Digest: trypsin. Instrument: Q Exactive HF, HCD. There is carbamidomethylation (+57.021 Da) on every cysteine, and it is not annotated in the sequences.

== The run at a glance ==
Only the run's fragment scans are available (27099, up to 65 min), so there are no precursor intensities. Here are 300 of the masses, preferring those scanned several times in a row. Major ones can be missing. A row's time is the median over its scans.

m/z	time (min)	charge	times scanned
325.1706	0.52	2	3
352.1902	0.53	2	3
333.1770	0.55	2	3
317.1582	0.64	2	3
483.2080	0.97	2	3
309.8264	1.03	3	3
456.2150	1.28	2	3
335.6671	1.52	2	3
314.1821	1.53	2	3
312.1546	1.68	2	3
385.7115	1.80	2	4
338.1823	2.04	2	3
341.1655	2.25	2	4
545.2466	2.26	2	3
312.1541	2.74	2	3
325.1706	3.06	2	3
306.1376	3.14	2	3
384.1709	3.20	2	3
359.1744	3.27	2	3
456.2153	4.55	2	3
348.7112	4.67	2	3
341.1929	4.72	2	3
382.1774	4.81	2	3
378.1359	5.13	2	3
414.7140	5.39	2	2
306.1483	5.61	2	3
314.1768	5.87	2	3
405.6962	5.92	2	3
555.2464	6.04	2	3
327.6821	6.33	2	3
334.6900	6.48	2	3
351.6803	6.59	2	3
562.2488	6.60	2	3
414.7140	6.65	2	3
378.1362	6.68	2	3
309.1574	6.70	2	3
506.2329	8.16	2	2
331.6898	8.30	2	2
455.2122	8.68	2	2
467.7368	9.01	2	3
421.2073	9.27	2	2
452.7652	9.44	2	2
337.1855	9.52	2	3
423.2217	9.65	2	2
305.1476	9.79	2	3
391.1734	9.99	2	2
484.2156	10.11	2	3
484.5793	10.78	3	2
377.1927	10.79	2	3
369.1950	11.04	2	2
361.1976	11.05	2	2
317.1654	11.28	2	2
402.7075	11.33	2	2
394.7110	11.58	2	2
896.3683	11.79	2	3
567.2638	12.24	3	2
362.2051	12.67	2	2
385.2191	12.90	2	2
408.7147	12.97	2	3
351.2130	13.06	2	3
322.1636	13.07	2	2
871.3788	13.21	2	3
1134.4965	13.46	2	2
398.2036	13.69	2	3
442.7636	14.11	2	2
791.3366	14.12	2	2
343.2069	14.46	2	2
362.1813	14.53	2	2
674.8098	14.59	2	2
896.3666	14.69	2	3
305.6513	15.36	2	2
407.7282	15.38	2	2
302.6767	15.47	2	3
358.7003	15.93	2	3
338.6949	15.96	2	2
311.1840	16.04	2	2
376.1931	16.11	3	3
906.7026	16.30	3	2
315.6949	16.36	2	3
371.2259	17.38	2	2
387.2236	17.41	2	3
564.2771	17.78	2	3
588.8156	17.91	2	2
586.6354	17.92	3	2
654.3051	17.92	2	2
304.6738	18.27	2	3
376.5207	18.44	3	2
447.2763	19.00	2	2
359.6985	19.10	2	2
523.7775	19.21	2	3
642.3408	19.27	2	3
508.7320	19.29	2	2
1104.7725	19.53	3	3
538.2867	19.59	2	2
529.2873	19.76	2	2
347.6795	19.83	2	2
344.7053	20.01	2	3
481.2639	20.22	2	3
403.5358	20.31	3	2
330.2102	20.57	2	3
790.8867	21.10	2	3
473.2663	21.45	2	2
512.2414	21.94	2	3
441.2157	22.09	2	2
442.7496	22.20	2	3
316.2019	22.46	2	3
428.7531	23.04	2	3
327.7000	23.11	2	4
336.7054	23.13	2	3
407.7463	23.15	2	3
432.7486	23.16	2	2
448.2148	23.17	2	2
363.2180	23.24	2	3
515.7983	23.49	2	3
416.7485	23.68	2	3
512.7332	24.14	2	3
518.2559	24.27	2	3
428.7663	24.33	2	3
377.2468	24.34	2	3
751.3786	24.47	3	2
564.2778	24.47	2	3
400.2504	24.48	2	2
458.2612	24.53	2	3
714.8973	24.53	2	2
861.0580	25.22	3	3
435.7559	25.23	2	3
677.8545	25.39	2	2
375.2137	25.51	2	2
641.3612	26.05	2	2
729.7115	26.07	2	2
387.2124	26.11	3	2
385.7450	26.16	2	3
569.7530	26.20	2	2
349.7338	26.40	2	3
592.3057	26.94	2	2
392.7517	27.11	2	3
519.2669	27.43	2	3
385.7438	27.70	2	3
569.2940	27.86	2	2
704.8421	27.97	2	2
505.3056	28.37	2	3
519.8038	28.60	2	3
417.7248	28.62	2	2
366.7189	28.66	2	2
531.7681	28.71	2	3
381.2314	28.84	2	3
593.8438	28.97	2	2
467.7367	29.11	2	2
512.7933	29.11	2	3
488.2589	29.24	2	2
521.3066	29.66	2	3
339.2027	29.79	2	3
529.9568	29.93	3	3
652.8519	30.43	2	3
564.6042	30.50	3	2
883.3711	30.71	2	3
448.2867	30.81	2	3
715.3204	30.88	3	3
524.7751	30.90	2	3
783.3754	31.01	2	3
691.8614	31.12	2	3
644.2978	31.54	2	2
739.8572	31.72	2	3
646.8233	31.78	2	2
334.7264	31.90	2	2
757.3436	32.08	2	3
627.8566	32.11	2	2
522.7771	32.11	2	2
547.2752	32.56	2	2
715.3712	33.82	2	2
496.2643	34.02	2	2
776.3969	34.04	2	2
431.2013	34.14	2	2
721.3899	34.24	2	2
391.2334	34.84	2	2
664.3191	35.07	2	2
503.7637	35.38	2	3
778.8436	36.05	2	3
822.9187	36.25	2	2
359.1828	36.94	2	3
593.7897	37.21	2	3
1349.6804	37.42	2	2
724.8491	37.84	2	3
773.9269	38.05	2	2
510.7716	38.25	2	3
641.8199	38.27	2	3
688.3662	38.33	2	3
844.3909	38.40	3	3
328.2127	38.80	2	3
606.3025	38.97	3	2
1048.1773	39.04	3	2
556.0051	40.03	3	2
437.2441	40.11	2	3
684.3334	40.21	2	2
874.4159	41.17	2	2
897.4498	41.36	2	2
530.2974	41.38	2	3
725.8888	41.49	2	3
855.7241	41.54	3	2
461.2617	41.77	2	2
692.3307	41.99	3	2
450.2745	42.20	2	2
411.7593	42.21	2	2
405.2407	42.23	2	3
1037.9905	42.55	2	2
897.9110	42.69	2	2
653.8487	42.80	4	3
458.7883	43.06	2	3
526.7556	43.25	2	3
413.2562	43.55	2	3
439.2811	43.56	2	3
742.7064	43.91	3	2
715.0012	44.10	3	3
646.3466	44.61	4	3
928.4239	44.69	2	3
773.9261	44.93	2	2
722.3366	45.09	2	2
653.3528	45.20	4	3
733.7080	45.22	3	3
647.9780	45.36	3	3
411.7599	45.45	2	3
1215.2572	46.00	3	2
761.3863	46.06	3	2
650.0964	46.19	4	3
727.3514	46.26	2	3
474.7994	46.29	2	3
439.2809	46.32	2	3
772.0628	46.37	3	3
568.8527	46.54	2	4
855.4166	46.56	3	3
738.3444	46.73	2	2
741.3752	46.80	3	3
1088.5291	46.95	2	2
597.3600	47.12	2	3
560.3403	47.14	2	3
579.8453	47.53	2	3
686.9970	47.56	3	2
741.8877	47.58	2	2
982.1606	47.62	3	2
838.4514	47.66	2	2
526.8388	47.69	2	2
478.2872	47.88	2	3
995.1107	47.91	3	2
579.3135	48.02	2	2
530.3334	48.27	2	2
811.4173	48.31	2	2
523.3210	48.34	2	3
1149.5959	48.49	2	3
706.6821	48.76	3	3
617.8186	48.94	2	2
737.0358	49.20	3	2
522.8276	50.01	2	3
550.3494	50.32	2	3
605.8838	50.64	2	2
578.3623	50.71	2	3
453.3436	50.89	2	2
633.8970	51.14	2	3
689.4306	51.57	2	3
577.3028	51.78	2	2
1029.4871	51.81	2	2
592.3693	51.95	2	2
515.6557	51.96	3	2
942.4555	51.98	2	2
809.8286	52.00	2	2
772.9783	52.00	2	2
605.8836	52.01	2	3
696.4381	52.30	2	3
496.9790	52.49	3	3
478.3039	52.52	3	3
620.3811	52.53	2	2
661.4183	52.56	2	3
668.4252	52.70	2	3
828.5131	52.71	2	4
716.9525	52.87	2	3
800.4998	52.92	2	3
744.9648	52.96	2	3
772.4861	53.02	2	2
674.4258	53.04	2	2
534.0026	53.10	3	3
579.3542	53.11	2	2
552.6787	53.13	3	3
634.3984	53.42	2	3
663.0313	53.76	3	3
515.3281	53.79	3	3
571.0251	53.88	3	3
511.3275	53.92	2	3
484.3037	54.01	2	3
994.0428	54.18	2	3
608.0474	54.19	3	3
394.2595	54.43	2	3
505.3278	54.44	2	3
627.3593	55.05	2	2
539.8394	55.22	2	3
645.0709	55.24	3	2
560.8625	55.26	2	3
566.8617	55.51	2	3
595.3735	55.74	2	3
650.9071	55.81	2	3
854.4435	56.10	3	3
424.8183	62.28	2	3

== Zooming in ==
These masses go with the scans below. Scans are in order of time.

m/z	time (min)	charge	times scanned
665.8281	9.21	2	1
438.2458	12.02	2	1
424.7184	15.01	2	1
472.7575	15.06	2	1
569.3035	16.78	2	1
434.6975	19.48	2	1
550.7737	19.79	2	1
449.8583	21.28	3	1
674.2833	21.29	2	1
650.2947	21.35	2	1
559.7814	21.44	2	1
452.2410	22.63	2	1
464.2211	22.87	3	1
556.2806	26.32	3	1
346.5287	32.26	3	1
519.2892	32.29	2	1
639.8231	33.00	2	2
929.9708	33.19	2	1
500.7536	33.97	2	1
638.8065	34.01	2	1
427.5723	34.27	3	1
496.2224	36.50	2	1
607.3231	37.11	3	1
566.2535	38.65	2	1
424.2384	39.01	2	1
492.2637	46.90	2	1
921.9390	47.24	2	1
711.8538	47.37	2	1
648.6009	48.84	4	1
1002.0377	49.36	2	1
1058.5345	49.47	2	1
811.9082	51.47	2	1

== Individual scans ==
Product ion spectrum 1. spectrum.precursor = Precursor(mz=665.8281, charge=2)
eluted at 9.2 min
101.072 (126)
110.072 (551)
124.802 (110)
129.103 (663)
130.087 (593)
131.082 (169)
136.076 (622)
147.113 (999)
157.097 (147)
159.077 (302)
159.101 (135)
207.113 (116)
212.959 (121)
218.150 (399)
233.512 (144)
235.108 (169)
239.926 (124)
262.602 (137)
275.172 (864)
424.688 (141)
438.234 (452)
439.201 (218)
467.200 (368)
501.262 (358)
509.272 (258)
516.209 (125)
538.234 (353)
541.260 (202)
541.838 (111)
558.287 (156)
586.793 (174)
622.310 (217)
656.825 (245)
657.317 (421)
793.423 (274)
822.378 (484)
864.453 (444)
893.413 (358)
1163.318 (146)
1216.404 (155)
Leading candidate: SAGNHAQGVAYGAK
Match probability: 0.99
Peak identities:
m/z 147.113: y1
m/z 275.172: y3
m/z 129.103: y1-18
m/z 136.076: Y immonium
m/z 130.087: y1-17
m/z 110.072: H immonium
m/z 822.378: b9
m/z 438.234: y4
m/z 864.453: y9
m/z 657.317: p-17(2+)
m/z 218.150: y2
m/z 467.200: b5
m/z 501.262: y10(2+)
m/z 893.413: b10
m/z 538.234: b6
m/z 159.077: b2
m/z 793.423: y8
m/z 509.272: y5
m/z 656.825: p-18(2+)
m/z 439.201: a5
m/z 622.310: y13(2+)
m/z 586.793: y12(2+)
m/z 235.108: int(AY)
m/z 131.082: a2
m/z 558.287: y11(2+)
m/z 157.097: int(GV)
m/z 101.072: Q immonium
m/z 207.113: int(AY-28)

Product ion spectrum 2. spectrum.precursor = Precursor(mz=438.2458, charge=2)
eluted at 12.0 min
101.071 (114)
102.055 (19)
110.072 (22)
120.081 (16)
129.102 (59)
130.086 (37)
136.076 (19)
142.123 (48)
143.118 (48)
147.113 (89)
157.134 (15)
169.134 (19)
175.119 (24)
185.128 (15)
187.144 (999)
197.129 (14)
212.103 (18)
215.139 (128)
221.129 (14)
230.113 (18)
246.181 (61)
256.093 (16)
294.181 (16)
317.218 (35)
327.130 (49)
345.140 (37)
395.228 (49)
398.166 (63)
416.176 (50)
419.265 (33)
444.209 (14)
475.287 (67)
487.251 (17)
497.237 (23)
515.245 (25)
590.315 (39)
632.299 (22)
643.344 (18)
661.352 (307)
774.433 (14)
Leading candidate: TIADGTAVK
Match probability: 0.99
Peak identities:
m/z 187.144: a2
m/z 661.352: y7
m/z 215.139: b2
m/z 147.113: y1
m/z 475.287: y5
m/z 246.181: y2
m/z 129.102: y1-18
m/z 590.315: y6
m/z 130.086: y1-17
m/z 345.140: int(ADGT)
m/z 317.218: y3
m/z 212.103: int(GTA-18)
m/z 643.344: y7-18
m/z 230.113: int(GTA)
m/z 157.134: int(IA-28)
m/z 185.128: int(IA)
m/z 197.129: b2-18
m/z 774.433: y8

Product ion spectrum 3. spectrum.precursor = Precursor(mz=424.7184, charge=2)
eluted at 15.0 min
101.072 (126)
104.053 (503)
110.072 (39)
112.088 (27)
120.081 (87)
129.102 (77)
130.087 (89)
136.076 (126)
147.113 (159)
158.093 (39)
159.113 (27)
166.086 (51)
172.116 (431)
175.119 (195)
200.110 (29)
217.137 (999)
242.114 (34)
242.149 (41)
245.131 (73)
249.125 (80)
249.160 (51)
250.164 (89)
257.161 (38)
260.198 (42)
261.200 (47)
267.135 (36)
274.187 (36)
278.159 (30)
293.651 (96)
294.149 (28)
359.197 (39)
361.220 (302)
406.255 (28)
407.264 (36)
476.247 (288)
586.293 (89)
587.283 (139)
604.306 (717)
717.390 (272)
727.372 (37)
Leading candidate: MLQDSVR
Match probability: 0.99
Peak identities:
m/z 217.137: a2
m/z 604.306: y5
m/z 104.053: M immonium
m/z 361.220: y3
m/z 476.247: y4
m/z 717.390: y6
m/z 175.119: y1
m/z 587.283: y5-17
m/z 101.072: Q immonium
m/z 293.651: y5-18(2+)
m/z 586.293: y5-18
m/z 245.131: b2
m/z 242.149: int(LQ)
m/z 359.197: y6(2+)
m/z 158.093: y1-17
m/z 257.161: y2-17
m/z 274.187: y2
m/z 112.088: R-17 immonium

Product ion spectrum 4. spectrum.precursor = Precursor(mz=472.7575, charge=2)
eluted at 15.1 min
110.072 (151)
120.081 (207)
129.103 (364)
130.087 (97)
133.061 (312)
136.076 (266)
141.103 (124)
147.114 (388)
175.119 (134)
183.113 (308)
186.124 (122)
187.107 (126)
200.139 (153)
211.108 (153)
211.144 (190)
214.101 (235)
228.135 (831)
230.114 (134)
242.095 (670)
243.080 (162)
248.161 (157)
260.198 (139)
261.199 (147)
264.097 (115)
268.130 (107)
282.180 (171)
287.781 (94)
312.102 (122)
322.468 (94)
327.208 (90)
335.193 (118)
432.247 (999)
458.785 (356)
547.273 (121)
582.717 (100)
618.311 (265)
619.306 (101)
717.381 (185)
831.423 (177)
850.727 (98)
Leading candidate: LNVADPSTK
Match probability: 0.99
Peak identities:
m/z 432.247: y4
m/z 228.135: b2
m/z 147.114: y1
m/z 129.103: y1-18
m/z 618.311: y6
m/z 717.381: y7
m/z 831.423: y8
m/z 248.161: y2
m/z 200.139: a2
m/z 211.108: b2-17
m/z 547.273: y5
m/z 335.193: y3
m/z 130.087: y1-17

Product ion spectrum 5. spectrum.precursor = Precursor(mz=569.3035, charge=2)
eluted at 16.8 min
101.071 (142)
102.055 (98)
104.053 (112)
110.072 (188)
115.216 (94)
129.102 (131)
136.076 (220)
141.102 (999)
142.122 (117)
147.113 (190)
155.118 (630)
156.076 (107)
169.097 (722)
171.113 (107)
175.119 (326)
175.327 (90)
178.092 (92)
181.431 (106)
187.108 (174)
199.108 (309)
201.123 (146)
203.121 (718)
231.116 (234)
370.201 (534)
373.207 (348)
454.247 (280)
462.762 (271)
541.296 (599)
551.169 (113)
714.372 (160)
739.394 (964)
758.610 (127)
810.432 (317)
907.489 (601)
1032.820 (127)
Leading candidate: VMPAPTPAPEK
Match probability: 0.99
Peak identities:
m/z 141.102: int(PA-28)
m/z 739.394: y7
m/z 169.097: int(PA)
m/z 203.121: a2
m/z 907.489: y9
m/z 541.296: y5
m/z 370.201: y7(2+)
m/z 373.207: y3
m/z 810.432: y8
m/z 199.108: int(PT)
m/z 454.247: y9(2+)
m/z 231.116: b2
m/z 147.113: y1
m/z 129.102: y1-18
m/z 104.053: M immonium
m/z 171.113: int(PT-28)
m/z 102.055: E immonium

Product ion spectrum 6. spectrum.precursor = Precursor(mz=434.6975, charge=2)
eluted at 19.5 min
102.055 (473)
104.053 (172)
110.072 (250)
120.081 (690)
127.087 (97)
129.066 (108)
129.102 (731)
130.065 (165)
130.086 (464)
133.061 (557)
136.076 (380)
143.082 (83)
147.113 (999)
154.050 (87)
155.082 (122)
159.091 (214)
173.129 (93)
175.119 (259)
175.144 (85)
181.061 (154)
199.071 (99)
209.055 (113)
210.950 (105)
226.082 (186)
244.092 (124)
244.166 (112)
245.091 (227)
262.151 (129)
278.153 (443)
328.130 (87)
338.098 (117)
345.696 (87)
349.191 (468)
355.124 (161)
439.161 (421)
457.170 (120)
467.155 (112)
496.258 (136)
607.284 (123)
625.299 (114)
Leading candidate: ENEFAMK
Match probability: 0.99
Peak identities:
m/z 147.113: y1
m/z 129.102: y1-18
m/z 120.081: F immonium
m/z 102.055: a1
m/z 349.191: y3
m/z 130.086: y1-17
m/z 278.153: y2
m/z 226.082: b2-18
m/z 104.053: M immonium
m/z 355.124: b3-18
m/z 496.258: y4
m/z 244.092: b2
m/z 625.299: y5

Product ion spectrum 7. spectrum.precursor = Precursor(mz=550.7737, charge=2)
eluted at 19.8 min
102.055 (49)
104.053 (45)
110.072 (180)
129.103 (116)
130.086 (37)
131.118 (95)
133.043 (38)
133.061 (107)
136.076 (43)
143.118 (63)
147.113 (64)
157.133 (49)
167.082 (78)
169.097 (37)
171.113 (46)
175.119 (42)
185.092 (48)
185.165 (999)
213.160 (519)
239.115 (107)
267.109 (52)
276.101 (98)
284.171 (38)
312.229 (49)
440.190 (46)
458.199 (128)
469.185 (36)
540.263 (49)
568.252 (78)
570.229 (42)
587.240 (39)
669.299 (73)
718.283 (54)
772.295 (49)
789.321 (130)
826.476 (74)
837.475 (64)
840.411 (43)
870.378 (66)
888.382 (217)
Leading candidate: VIVAMEHTSN
Match probability: 0.99
Peak identities:
m/z 185.165: a2
m/z 213.160: b2
m/z 888.382: y8
m/z 110.072: H immonium
m/z 789.321: y7
m/z 458.199: y4
m/z 239.115: int(HT)
m/z 133.061: y1
m/z 870.378: y8-18
m/z 143.118: int(VA-28)
m/z 718.283: y6
m/z 267.109: int(EH)
m/z 312.229: b3
m/z 772.295: y7-17
m/z 102.055: E immonium
m/z 440.190: y4-18
m/z 171.113: int(VA)
m/z 104.053: M immonium
m/z 587.240: y5
m/z 469.185: int(AMEH)

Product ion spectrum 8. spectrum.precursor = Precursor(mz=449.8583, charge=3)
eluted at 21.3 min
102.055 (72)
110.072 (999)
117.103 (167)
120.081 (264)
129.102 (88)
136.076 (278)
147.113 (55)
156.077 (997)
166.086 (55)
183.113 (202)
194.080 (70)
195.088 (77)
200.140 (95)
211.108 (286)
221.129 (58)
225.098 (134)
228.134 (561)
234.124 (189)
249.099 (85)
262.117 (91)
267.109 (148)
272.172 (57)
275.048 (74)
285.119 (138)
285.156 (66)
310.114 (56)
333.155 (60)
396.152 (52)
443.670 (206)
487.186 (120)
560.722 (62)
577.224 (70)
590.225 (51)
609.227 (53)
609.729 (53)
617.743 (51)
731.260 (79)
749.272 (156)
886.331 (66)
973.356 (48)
Leading candidate: LNFSHGDYEEH
Match probability: 0.99
Peak identities:
m/z 110.072: H immonium
m/z 156.077: y1
m/z 228.134: b2
m/z 211.108: b2-17
m/z 136.076: Y immonium
m/z 120.081: F immonium
m/z 443.670: y7(2+)
m/z 234.124: int(NF-28)
m/z 749.272: y6
m/z 267.109: y2-18
m/z 285.119: y2
m/z 225.098: int(SH)
m/z 487.186: y8(2+)
m/z 200.140: a2
m/z 262.117: int(NF)
m/z 731.260: y6-18
m/z 195.088: int(HG)
m/z 102.055: E immonium
m/z 577.224: y4
m/z 886.331: y7
m/z 560.722: y9(2+)
m/z 310.114: int(HGD)
m/z 609.729: y10-17(2+)+i
m/z 609.227: y10-17(2+)
m/z 396.152: y3-18
m/z 617.743: y10(2+)
m/z 973.356: y8

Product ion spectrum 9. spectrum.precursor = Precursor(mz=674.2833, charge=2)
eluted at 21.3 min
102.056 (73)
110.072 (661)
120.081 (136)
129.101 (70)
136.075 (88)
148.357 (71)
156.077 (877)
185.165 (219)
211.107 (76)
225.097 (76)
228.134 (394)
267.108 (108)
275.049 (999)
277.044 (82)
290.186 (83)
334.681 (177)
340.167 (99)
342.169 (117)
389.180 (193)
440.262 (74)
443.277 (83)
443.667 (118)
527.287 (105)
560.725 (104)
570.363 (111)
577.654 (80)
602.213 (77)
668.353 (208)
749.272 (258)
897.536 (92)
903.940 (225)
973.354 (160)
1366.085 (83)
Same neutral mass as scan 8, in a different charge state and at about the same time. The peaks in common include that scan's b2, y1, y6, y7(2+), y8 and y9(2+).
Leading candidate: LNFSHGDYEEH
Match probability: 0.99
Peak identities:
m/z 156.077: y1
m/z 110.072: H immonium
m/z 228.134: b2
m/z 749.272: y6
m/z 973.354: y8
m/z 120.081: F immonium
m/z 443.667: y7(2+)
m/z 267.108: y2-18
m/z 560.725: y9(2+)
m/z 136.075: Y immonium
m/z 211.107: b2-17
m/z 225.097: int(SH)
m/z 102.056: E immonium

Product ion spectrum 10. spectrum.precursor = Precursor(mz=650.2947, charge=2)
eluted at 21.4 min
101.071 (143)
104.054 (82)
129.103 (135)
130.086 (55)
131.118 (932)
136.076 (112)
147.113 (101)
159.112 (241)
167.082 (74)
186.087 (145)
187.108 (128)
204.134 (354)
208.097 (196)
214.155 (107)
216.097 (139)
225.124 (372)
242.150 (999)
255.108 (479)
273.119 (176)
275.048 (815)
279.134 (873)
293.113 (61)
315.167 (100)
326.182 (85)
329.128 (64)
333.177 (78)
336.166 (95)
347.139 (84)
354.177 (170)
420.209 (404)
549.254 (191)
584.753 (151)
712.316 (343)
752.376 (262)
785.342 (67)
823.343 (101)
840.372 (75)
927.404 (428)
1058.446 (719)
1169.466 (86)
Leading candidate: LQMSQYESEGK
Match probability: 0.99
Peak identities:
m/z 242.150: b2
m/z 1058.446: y9
m/z 927.404: y8
m/z 420.209: y4
m/z 225.124: b2-17
m/z 204.134: y2
m/z 712.316: y6
m/z 549.254: y5
m/z 584.753: y10-18(2+)
m/z 101.071: Q immonium
m/z 216.097: int(SQ)
m/z 129.103: y1-18
m/z 187.108: y2-17
m/z 136.076: Y immonium
m/z 214.155: a2
m/z 823.343: y7-17
m/z 147.113: y1
m/z 315.167: y3-18
m/z 347.139: int(QMS)
m/z 104.054: M immonium
m/z 333.177: y3
m/z 840.372: y7
m/z 329.128: int(QMS-18)
m/z 293.113: int(YE)
m/z 130.086: y1-17

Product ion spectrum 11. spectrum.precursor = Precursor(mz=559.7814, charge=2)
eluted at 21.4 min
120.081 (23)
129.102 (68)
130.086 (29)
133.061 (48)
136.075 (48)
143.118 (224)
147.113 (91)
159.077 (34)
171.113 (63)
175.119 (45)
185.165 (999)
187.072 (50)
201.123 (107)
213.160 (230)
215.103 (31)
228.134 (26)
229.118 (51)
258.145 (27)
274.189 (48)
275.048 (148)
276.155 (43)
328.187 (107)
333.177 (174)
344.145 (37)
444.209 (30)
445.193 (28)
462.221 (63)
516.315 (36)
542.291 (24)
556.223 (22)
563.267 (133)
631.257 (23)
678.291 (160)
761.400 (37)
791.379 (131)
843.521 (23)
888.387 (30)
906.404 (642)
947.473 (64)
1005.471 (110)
Leading candidate: LVDIDTEGEK
Match probability: 0.99
Peak identities:
m/z 185.165: a2
m/z 906.404: y8
m/z 213.160: b2
m/z 333.177: y3
m/z 678.291: y6
m/z 563.267: y5
m/z 791.379: y7
m/z 1005.471: y9
m/z 201.123: int(DI-28)
m/z 328.187: b3
m/z 147.113: y1
m/z 129.102: y1-18
m/z 462.221: y4
m/z 229.118: int(DI)
m/z 187.072: int(EG)
m/z 276.155: y2
m/z 344.145: int(DID)
m/z 159.077: int(EG-28)
m/z 215.103: int(VD)
m/z 888.387: y8-18
m/z 444.209: y4-18
m/z 130.086: y1-17
m/z 445.193: y4-17
m/z 258.145: y2-18

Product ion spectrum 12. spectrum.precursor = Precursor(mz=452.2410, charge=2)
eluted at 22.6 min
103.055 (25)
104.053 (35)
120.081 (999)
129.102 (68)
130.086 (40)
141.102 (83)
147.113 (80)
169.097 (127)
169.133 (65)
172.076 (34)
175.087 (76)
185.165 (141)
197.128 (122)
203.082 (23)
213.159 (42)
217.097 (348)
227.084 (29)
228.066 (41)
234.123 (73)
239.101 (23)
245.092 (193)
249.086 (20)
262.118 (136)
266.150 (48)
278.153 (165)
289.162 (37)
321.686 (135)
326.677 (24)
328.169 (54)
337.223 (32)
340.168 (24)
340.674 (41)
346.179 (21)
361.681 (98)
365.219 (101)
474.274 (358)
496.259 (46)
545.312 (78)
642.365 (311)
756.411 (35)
Leading candidate: FNPAPVMK
Match probability: 0.99
Peak identities:
m/z 120.081: F immonium
m/z 474.274: y4
m/z 642.365: y6
m/z 245.092: b2-17
m/z 278.153: y2
m/z 262.118: b2
m/z 321.686: y6(2+)
m/z 169.097: int(PA)
m/z 197.128: int(PV)
m/z 365.219: int(PAPV)
m/z 141.102: int(PA-28)
m/z 147.113: y1
m/z 545.312: y5
m/z 234.123: a2
m/z 129.102: y1-18
m/z 169.133: int(PV-28)
m/z 328.169: int(PVM)
m/z 266.150: int(PAP)
m/z 496.259: int(PAPVM)
m/z 130.086: y1-17
m/z 104.053: M immonium
m/z 756.411: y7

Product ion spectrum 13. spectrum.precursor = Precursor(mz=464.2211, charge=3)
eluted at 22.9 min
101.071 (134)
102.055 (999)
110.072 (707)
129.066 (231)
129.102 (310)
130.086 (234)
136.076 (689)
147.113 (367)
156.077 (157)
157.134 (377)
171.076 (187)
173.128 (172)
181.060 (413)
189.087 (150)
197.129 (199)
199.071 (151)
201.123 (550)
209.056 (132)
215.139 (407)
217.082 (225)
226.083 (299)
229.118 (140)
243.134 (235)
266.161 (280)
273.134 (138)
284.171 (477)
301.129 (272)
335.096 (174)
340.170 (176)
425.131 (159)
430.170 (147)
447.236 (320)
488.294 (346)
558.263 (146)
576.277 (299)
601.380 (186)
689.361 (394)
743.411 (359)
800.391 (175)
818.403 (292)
Leading candidate: ENTDLELEYHK
Match probability: 0.99
Peak identities:
m/z 102.055: a1
m/z 110.072: H immonium
m/z 136.076: Y immonium
m/z 201.123: int(DL-28)
m/z 284.171: y2
m/z 215.139: int(LE-28)
m/z 689.361: y5
m/z 147.113: y1
m/z 447.236: y3
m/z 129.102: y1-18
m/z 576.277: y4
m/z 226.083: b2-18
m/z 818.403: y6
m/z 266.161: y2-18
m/z 301.129: int(YH)
m/z 243.134: int(LE)
m/z 130.086: y1-17
m/z 217.082: int(TD)
m/z 800.391: y6-18
m/z 199.071: int(TD-18)
m/z 189.087: int(TD-28)
m/z 430.170: int(EYH)
m/z 558.263: y4-18
m/z 229.118: int(DL)
m/z 273.134: int(YH-28)

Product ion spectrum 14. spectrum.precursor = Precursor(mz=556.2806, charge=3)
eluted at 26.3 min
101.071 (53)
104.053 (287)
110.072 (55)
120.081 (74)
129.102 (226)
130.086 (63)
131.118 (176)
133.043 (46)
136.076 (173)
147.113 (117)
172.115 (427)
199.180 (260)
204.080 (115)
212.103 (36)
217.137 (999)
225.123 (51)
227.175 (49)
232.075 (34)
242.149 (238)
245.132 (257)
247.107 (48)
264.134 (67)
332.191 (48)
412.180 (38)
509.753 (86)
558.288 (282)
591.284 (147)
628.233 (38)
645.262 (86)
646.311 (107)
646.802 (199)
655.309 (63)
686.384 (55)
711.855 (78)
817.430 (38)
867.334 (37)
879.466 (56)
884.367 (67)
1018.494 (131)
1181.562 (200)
Leading candidate: MIIQYGGSMKPENAK
Match probability: 0.99
Peak identities:
m/z 217.137: a2
m/z 104.053: M immonium
m/z 558.288: y5
m/z 199.180: int(II-28)
m/z 245.132: b2
m/z 242.149: int(IQ)
m/z 129.102: y1-18
m/z 1181.562: y11
m/z 646.802: y12-17(2+)
m/z 136.076: Y immonium
m/z 591.284: y11(2+)
m/z 1018.494: y10
m/z 147.113: y1
m/z 646.311: y12-18(2+)
m/z 509.753: y10(2+)
m/z 711.855: y13(2+)
m/z 655.309: y12(2+)
m/z 130.086: y1-17
m/z 686.384: y6
m/z 101.071: Q immonium
m/z 227.175: int(II)
m/z 332.191: y3
m/z 817.430: y7
m/z 412.180: int(PENA)

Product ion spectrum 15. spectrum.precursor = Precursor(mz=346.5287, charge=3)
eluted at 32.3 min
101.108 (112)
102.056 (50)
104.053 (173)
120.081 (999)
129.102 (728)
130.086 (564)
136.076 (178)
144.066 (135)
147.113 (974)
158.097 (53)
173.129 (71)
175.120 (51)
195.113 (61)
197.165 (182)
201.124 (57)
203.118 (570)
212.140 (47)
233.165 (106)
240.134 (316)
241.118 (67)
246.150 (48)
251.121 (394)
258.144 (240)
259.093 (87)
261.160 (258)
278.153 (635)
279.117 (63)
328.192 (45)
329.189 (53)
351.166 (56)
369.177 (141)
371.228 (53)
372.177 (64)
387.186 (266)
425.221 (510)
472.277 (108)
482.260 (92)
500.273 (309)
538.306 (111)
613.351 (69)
Leading candidate: KEELLFMK
Match probability: 0.99
Peak identities:
m/z 120.081: F immonium
m/z 147.113: y1
m/z 129.102: y1-18
m/z 278.153: y2
m/z 130.086: y1-17
m/z 425.221: y3
m/z 251.121: int(FM-28)
m/z 240.134: b2-18
m/z 500.273: b4
m/z 387.186: b3
m/z 261.160: int(LF)
m/z 258.144: b2
m/z 104.053: M immonium
m/z 369.177: b3-18
m/z 101.108: a1
m/z 538.306: y4
m/z 472.277: a4
m/z 233.165: int(LF-28)
m/z 482.260: b4-18
m/z 259.093: int(EE)
m/z 613.351: b5
m/z 241.118: b2-17
m/z 372.177: int(EEL)
m/z 279.117: int(FM)
m/z 102.056: E immonium

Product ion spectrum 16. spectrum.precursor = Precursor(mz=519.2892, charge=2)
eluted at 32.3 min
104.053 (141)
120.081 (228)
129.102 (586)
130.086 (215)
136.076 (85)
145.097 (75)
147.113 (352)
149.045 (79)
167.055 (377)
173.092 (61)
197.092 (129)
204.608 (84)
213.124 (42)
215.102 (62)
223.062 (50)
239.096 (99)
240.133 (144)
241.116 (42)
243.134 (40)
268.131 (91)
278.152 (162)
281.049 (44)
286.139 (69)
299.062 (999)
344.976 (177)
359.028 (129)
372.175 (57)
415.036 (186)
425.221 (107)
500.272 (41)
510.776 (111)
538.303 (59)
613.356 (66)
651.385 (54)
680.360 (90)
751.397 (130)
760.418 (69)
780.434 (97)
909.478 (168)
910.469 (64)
Same neutral mass as scan 15, at another charge and at about the same time. Recurring here: scan 15's b4, b5, y1, y2, y3 and y4.
Leading candidate: KEELLFMK
Match probability: 0.99
Peak identities:
m/z 129.102: y1-18
m/z 147.113: y1
m/z 120.081: F immonium
m/z 130.086: y1-17
m/z 909.478: y7
m/z 278.152: y2
m/z 240.133: b2-18
m/z 104.053: M immonium
m/z 510.776: p-17(2+)
m/z 425.221: y3
m/z 780.434: y6
m/z 760.418: b6
m/z 613.356: b5
m/z 538.303: y4
m/z 372.175: int(EEL)
m/z 651.385: y5
m/z 241.116: b2-17
m/z 500.272: b4

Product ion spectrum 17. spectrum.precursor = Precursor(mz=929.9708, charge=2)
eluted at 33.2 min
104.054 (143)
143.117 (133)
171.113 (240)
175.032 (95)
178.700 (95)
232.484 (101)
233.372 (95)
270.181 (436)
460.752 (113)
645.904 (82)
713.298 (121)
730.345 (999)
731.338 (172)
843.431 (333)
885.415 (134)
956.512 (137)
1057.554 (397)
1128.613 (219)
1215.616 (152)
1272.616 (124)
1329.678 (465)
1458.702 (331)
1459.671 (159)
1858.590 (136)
Leading candidate: VAVMEGGSATIIPNSEGAR
Match probability: 0.99
Peak identities:
m/z 730.345: y7
m/z 1329.678: y14
m/z 270.181: b3
m/z 1057.554: y10
m/z 843.431: y8
m/z 1458.702: y15
m/z 171.113: b2
m/z 1128.613: y11
m/z 731.338: b8
m/z 1215.616: y12
m/z 104.054: M immonium
m/z 956.512: y9
m/z 885.415: b10-18
m/z 143.117: a2

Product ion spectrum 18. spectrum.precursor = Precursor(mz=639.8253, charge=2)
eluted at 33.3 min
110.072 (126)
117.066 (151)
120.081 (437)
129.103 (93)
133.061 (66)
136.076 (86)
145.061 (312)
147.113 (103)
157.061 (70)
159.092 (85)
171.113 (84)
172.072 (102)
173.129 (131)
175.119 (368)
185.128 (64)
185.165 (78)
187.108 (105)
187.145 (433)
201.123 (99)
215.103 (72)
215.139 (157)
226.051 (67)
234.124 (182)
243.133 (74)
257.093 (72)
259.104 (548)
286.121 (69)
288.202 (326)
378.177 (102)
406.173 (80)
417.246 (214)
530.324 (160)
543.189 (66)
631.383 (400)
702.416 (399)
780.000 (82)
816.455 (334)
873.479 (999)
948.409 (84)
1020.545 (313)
Leading candidate: SGNFGNATLELR
Match probability: 0.99
Peak identities:
m/z 873.479: y8
m/z 259.104: b3
m/z 120.081: F immonium
m/z 187.145: int(TL-28)
m/z 631.383: y5
m/z 702.416: y6
m/z 175.119: y1
m/z 816.455: y7
m/z 288.202: y2
m/z 1020.545: y9
m/z 145.061: b2
m/z 417.246: y3
m/z 530.324: y4
m/z 215.139: int(TL)
m/z 117.066: a2
m/z 172.072: int(GN)
m/z 378.177: a4
m/z 406.173: b4
m/z 243.133: int(LE)

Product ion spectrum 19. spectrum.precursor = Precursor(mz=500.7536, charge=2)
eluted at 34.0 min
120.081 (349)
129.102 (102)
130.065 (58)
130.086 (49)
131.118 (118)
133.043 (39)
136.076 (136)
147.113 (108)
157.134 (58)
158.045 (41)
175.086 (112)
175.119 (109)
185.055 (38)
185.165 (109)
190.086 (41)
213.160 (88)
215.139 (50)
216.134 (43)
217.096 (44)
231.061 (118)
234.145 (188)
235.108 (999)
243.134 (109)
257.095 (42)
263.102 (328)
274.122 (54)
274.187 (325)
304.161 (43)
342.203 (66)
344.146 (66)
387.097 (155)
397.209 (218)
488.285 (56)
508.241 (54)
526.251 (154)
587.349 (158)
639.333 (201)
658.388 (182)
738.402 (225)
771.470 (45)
Leading candidate: DFVIEYSK
Match probability: 0.99
Peak identities:
m/z 235.108: a2
m/z 120.081: F immonium
m/z 263.102: b2
m/z 738.402: y6
m/z 397.209: y3
m/z 639.333: y5
m/z 234.145: y2
m/z 526.251: y4
m/z 136.076: Y immonium
m/z 243.134: int(IE)
m/z 185.165: int(VI-28)
m/z 147.113: y1
m/z 129.102: y1-18
m/z 213.160: int(VI)
m/z 342.203: int(VIE)
m/z 508.241: y4-18
m/z 215.139: int(IE-28)
m/z 130.086: y1-17
m/z 216.134: y2-18

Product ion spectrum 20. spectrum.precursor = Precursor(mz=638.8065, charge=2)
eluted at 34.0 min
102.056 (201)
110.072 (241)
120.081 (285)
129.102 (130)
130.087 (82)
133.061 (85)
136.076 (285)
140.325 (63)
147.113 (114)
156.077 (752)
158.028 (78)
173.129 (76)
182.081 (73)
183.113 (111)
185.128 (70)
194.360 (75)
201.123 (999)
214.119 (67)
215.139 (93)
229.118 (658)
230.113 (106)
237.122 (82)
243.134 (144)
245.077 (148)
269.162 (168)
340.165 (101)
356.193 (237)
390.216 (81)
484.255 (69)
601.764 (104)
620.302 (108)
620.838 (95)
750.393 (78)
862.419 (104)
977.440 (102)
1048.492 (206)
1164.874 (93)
Leading candidate: VEADELTYSLH
Match probability: 0.99
Peak identities:
m/z 201.123: a2
m/z 156.077: y1
m/z 229.118: b2
m/z 136.076: Y immonium
m/z 110.072: H immonium
m/z 356.193: y3
m/z 1048.492: y9
m/z 102.056: E immonium
m/z 269.162: y2
m/z 245.077: int(DE)
m/z 243.134: int(EL)
m/z 620.302: y5
m/z 862.419: y7
m/z 215.139: int(LT)

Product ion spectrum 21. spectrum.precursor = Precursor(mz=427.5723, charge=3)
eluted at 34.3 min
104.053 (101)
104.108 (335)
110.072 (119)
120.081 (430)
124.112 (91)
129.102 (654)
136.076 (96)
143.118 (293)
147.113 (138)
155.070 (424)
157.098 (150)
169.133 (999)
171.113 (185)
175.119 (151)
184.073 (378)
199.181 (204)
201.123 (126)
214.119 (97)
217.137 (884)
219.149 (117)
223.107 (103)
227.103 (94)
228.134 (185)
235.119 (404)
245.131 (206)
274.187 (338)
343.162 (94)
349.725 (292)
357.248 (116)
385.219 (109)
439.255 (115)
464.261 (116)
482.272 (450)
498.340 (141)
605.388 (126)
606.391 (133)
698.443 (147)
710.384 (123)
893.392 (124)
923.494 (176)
Leading candidate: LMLGGVEVPHTK
Match probability: 0.99
Peak identities:
m/z 217.137: a2
m/z 129.102: y1-18
m/z 482.272: y4
m/z 245.131: b2
m/z 228.134: int(LGG)
m/z 923.494: y9
m/z 147.113: y1
m/z 710.384: y6
m/z 110.072: H immonium
m/z 464.261: y4-18
m/z 385.219: y3
m/z 104.053: M immonium
m/z 214.119: int(GGV)
m/z 343.162: int(GGVE)

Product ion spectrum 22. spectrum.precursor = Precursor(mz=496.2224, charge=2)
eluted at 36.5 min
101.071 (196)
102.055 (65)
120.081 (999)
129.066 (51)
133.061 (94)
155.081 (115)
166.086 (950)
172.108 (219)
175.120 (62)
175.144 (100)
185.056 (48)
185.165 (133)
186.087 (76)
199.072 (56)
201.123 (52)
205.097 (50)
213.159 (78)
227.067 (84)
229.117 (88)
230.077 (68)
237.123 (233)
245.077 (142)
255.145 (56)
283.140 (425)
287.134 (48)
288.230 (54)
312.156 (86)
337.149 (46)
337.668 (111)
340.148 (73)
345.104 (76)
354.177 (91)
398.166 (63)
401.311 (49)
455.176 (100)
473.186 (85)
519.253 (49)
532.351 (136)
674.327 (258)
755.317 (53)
Leading candidate: EDIDPGQAF
Match probability: 0.98
Peak identities:
m/z 120.081: F immonium
m/z 166.086: y1
m/z 283.140: int(PGQ)
m/z 237.123: y2
m/z 101.071: Q immonium
m/z 245.077: b2
m/z 155.081: int(PG)
m/z 455.176: b4-18
m/z 354.177: int(PGQA)
m/z 229.117: int(DI)
m/z 473.186: b4
m/z 227.067: b2-18
m/z 186.087: int(GQ)
m/z 340.148: b3-18
m/z 102.055: a1
m/z 398.166: int(DPGQ)
m/z 755.317: b7
m/z 201.123: int(DI-28)
m/z 519.253: y5

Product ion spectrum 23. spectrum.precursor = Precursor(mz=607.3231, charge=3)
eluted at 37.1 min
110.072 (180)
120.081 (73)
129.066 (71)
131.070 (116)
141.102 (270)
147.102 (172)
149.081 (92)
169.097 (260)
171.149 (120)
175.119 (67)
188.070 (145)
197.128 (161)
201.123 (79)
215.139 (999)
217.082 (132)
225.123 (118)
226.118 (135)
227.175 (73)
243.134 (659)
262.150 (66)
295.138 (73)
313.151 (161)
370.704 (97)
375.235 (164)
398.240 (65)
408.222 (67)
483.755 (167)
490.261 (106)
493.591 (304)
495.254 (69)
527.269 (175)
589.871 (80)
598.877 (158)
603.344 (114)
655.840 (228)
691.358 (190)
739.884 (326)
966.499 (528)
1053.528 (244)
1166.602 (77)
Leading candidate: EIVPAGSLSPEHLDISR
Match probability: 0.99
Peak identities:
m/z 215.139: a2
m/z 243.134: b2
m/z 966.499: y8
m/z 739.884: y14(2+)
m/z 493.591: y14(3+)
m/z 141.102: int(PA-28)
m/z 169.097: int(PA)
m/z 1053.528: y9
m/z 655.840: y12(2+)
m/z 691.358: y13(2+)
m/z 110.072: H immonium
m/z 527.269: y9(2+)
m/z 483.755: y8(2+)
m/z 375.235: y3
m/z 313.151: int(PAGS)
m/z 197.128: int(VP)
m/z 226.118: int(PAG)
m/z 225.123: b2-18
m/z 603.344: y5
m/z 490.261: y4
m/z 370.704: y6(2+)
m/z 201.123: int(SL)
m/z 1166.602: y10
m/z 129.066: int(AG)
m/z 175.119: y1
m/z 262.150: y2

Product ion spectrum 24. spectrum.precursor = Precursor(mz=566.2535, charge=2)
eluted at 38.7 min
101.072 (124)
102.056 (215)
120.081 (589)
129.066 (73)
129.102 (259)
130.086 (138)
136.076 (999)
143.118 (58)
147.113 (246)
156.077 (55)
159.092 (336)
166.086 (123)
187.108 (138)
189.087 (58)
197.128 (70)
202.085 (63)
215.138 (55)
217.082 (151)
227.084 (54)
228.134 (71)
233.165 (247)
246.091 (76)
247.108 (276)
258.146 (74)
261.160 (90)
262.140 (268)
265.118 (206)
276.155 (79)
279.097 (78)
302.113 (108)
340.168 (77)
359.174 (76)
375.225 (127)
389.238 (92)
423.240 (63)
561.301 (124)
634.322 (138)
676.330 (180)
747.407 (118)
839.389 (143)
Leading candidate: EYYDWIDK
Match probability: 0.99
Peak identities:
m/z 136.076: Y immonium
m/z 159.092: W immonium
m/z 262.140: y2
m/z 129.102: y1-18
m/z 147.113: y1
m/z 102.056: a1
m/z 265.118: a2
m/z 676.330: y5
m/z 839.389: y6
m/z 130.086: y1-17
m/z 375.225: y3
m/z 561.301: y4
m/z 302.113: int(DW)
m/z 279.097: int(YD)

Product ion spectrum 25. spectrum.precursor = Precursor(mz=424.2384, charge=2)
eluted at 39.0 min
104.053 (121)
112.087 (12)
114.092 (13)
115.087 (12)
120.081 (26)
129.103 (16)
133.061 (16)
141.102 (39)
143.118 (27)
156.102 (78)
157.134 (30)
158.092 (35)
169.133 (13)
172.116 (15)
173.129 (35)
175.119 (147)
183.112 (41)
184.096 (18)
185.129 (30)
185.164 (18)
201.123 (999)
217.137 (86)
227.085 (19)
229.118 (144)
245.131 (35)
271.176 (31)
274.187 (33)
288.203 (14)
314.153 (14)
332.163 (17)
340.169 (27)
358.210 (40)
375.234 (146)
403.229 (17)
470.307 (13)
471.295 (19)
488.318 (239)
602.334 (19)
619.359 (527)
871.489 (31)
Leading candidate: DIMLSLR
Match probability: 0.99
Peak identities:
m/z 201.123: a2
m/z 619.359: y5
m/z 488.318: y4
m/z 175.119: y1
m/z 375.234: y3
m/z 229.118: b2
m/z 104.053: M immonium
m/z 217.137: int(IM-28)
m/z 358.210: y3-17
m/z 245.131: int(IM)
m/z 158.092: y1-17
m/z 271.176: y2-17
m/z 471.295: y4-17
m/z 602.334: y5-17
m/z 332.163: a3
m/z 288.203: y2
m/z 470.307: y4-18
m/z 112.087: R-17 immonium

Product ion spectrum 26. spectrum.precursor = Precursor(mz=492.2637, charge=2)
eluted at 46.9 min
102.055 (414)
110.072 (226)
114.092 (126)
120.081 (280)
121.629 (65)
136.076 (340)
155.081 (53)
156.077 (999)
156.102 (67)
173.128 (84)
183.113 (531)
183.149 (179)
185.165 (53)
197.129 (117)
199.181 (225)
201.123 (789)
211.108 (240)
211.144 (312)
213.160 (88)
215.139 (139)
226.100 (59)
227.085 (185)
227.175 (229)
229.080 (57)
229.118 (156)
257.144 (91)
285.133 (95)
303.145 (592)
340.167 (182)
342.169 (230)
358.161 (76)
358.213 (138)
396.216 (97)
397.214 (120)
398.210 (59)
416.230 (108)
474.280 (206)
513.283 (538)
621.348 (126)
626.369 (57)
Leading candidate: EVEIPLFH
Match probability: 0.99
Peak identities:
m/z 156.077: y1
m/z 201.123: a2
m/z 303.145: y2
m/z 513.283: y4
m/z 102.055: a1
m/z 211.144: int(IP)
m/z 120.081: F immonium
m/z 211.108: b2-18
m/z 110.072: H immonium
m/z 183.149: int(IP-28)
m/z 229.118: b2
m/z 358.213: int(PLF)
m/z 416.230: y3
m/z 285.133: y2-18
m/z 257.144: y4(2+)
m/z 358.161: b3
m/z 626.369: y5

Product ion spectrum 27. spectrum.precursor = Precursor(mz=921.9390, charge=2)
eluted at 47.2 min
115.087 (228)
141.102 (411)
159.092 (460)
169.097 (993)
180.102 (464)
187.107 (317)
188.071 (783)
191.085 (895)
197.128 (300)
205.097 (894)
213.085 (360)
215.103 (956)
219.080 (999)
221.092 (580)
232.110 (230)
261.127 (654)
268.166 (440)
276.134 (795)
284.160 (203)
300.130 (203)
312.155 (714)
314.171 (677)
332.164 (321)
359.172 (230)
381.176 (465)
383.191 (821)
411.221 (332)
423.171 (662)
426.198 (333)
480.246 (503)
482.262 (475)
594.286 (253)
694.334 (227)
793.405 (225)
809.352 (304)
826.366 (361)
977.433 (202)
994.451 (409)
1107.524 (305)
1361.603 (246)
Leading candidate: VDVPAPDVNTNGQIM[Oxidation]AW
Match probability: 0.99
Peak identities:
m/z 215.103: b2
m/z 205.097: y1
m/z 383.191: int(DVPA)
m/z 276.134: y2
m/z 312.155: int(DVP)
m/z 314.171: b3
m/z 423.171: y3
m/z 480.246: int(PAPDV)
m/z 482.262: b5
m/z 381.176: int(PAPD)
m/z 159.092: W immonium
m/z 268.166: int(VPA)
m/z 426.198: int(PDVN)
m/z 411.221: b4
m/z 332.164: int(IM[Oxidation]A)
m/z 187.107: a2
m/z 594.286: int(PAPDVN)
m/z 1361.603: y12
m/z 359.172: y3-64
m/z 694.334: b7
m/z 793.405: b8
m/z 300.130: int(NGQ)

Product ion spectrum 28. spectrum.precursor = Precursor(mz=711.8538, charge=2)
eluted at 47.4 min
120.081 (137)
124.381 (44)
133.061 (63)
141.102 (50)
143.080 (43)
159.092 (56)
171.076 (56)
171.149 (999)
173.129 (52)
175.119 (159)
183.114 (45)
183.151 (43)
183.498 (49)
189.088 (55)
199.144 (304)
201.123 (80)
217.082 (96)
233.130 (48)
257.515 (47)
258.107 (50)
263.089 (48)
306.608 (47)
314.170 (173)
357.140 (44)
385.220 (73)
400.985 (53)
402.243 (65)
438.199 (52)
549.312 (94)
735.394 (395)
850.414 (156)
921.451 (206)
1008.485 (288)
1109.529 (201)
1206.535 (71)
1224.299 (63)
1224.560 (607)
Leading candidate: VVDTSADWFNIR
Match probability: 0.99
Peak identities:
m/z 171.149: a2
m/z 1224.560: y10
m/z 735.394: y5
m/z 199.144: b2
m/z 1008.485: y8
m/z 921.451: y7
m/z 1109.529: y9
m/z 314.170: b3
m/z 175.119: y1
m/z 850.414: y6
m/z 120.081: F immonium
m/z 217.082: int(DT)
m/z 549.312: y4
m/z 385.220: y3-17
m/z 1206.535: y10-18
m/z 402.243: y3
m/z 159.092: W immonium
m/z 171.076: int(TS-18)
m/z 189.088: int(TS)

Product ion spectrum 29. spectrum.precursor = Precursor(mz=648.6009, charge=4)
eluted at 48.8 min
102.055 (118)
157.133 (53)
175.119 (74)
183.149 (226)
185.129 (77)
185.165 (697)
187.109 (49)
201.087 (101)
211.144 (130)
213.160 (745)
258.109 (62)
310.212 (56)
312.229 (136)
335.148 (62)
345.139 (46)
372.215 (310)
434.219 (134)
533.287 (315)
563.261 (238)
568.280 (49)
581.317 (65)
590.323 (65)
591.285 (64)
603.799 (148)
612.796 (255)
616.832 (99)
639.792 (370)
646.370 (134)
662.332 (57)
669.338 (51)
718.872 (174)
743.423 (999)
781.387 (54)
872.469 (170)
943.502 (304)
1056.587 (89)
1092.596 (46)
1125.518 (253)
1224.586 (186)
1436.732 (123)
Leading candidate: VIVPRPDISDSAADVLAEPIVVCR
Match probability: 0.99
Peak identities:
m/z 743.423: y6
m/z 213.160: b2
m/z 185.165: a2
m/z 533.287: y4
m/z 372.215: y6(2+)
m/z 943.502: y8
m/z 183.149: int(PI-28)
m/z 718.872: b14(2+)
m/z 872.469: y7
m/z 312.229: b3
m/z 434.219: y3
m/z 646.370: y5
m/z 211.144: int(PI)
m/z 1436.732: b14
m/z 102.055: E immonium
m/z 201.087: int(AE)
m/z 616.832: b12-18(2+)
m/z 1056.587: y9
m/z 185.129: int(LA)
m/z 175.119: y1
m/z 590.323: b11(2+)
m/z 581.317: b11-18(2+)
m/z 258.109: int(AAD)
m/z 335.148: y2
m/z 310.212: int(IVP)
m/z 157.133: int(LA-28)
m/z 1092.596: b10
m/z 345.139: int(DSAA)

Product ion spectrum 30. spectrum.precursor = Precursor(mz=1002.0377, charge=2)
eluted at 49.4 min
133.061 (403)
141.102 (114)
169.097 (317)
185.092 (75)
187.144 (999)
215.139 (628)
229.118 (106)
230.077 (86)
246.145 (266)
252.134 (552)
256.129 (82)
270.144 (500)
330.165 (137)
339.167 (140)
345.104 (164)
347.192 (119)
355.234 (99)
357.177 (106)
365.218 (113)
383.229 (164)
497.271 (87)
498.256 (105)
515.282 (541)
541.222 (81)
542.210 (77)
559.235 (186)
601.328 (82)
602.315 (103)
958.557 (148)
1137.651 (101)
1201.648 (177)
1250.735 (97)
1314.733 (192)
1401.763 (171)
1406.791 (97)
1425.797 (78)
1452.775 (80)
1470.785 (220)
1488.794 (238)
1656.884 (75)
Leading candidate: unassigned

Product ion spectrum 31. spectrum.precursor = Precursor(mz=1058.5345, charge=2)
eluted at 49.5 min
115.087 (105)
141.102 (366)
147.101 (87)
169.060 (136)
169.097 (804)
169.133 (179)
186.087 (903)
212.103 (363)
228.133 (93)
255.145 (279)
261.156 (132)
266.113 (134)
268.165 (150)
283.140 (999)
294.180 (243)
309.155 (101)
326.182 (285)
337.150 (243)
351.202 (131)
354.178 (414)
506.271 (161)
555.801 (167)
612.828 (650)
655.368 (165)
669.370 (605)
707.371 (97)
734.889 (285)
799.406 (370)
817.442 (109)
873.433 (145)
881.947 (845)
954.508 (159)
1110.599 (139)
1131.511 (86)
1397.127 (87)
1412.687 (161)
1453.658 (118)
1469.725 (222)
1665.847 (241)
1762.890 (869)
Leading candidate: ANPAPPVGPALGQHGVNIMEF
Match probability: 0.90
Peak identities:
m/z 283.140: b3
m/z 186.087: b2
m/z 1762.890: y17
m/z 881.947: y17(2+)
m/z 169.097: int(PA)
m/z 354.178: b4
m/z 141.102: int(PA-28)
m/z 212.103: int(NP)
m/z 326.182: a4
m/z 255.145: a3
m/z 337.150: b4-17
m/z 294.180: int(PPV)
m/z 1665.847: y16
m/z 1469.725: y14
m/z 1412.687: y13
m/z 873.433: y17-17(2+)
m/z 169.060: b2-17
m/z 266.113: b3-17
m/z 351.202: int(PPVG)
m/z 228.133: int(NI)
m/z 1131.511: y10

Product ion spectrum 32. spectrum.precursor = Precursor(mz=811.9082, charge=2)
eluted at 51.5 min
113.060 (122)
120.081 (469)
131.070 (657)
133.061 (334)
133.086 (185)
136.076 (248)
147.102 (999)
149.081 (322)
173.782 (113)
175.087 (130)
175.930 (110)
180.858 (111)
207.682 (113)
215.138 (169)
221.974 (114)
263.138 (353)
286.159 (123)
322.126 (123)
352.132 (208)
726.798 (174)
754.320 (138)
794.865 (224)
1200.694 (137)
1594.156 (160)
Leading candidate: unidentified

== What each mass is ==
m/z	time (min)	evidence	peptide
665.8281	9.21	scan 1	SAGNHAQGVAYGAK
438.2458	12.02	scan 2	TIADGTAVK
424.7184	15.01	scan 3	MLQDSVR
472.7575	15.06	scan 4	LNVADPSTK
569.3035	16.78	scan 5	VMPAPTPAPEK
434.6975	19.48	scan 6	ENEFAMK
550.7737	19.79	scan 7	VIVAMEHTSN
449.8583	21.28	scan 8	LNFSHGDYEEH
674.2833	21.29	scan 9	LNFSHGDYEEH
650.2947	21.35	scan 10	LQMSQYESEGK
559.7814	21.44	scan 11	LVDIDTEGEK
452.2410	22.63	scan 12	FNPAPVMK
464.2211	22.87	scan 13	ENTDLELEYHK
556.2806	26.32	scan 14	MIIQYGGSMKPENAK
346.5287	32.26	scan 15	KEELLFMK
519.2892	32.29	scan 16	KEELLFMK
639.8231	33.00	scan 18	SGNFGNATLELR
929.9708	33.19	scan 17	VAVMEGGSATIIPNSEGAR
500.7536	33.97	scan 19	DFVIEYSK
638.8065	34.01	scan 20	VEADELTYSLH
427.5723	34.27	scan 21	LMLGGVEVPHTK
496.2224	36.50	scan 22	EDIDPGQAF
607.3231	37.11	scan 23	EIVPAGSLSPEHLDISR
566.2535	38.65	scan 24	EYYDWIDK
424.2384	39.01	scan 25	DIMLSLR
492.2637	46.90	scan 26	EVEIPLFH
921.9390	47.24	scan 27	VDVPAPDVNTNGQIM[Oxidation]AW
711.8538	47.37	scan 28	VVDTSADWFNIR
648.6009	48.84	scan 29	VIVPRPDISDSAADVLAEPIVVCR
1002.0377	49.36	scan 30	unknown
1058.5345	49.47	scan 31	ANPAPPVGPALGQHGVNIMEF
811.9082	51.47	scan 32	unknown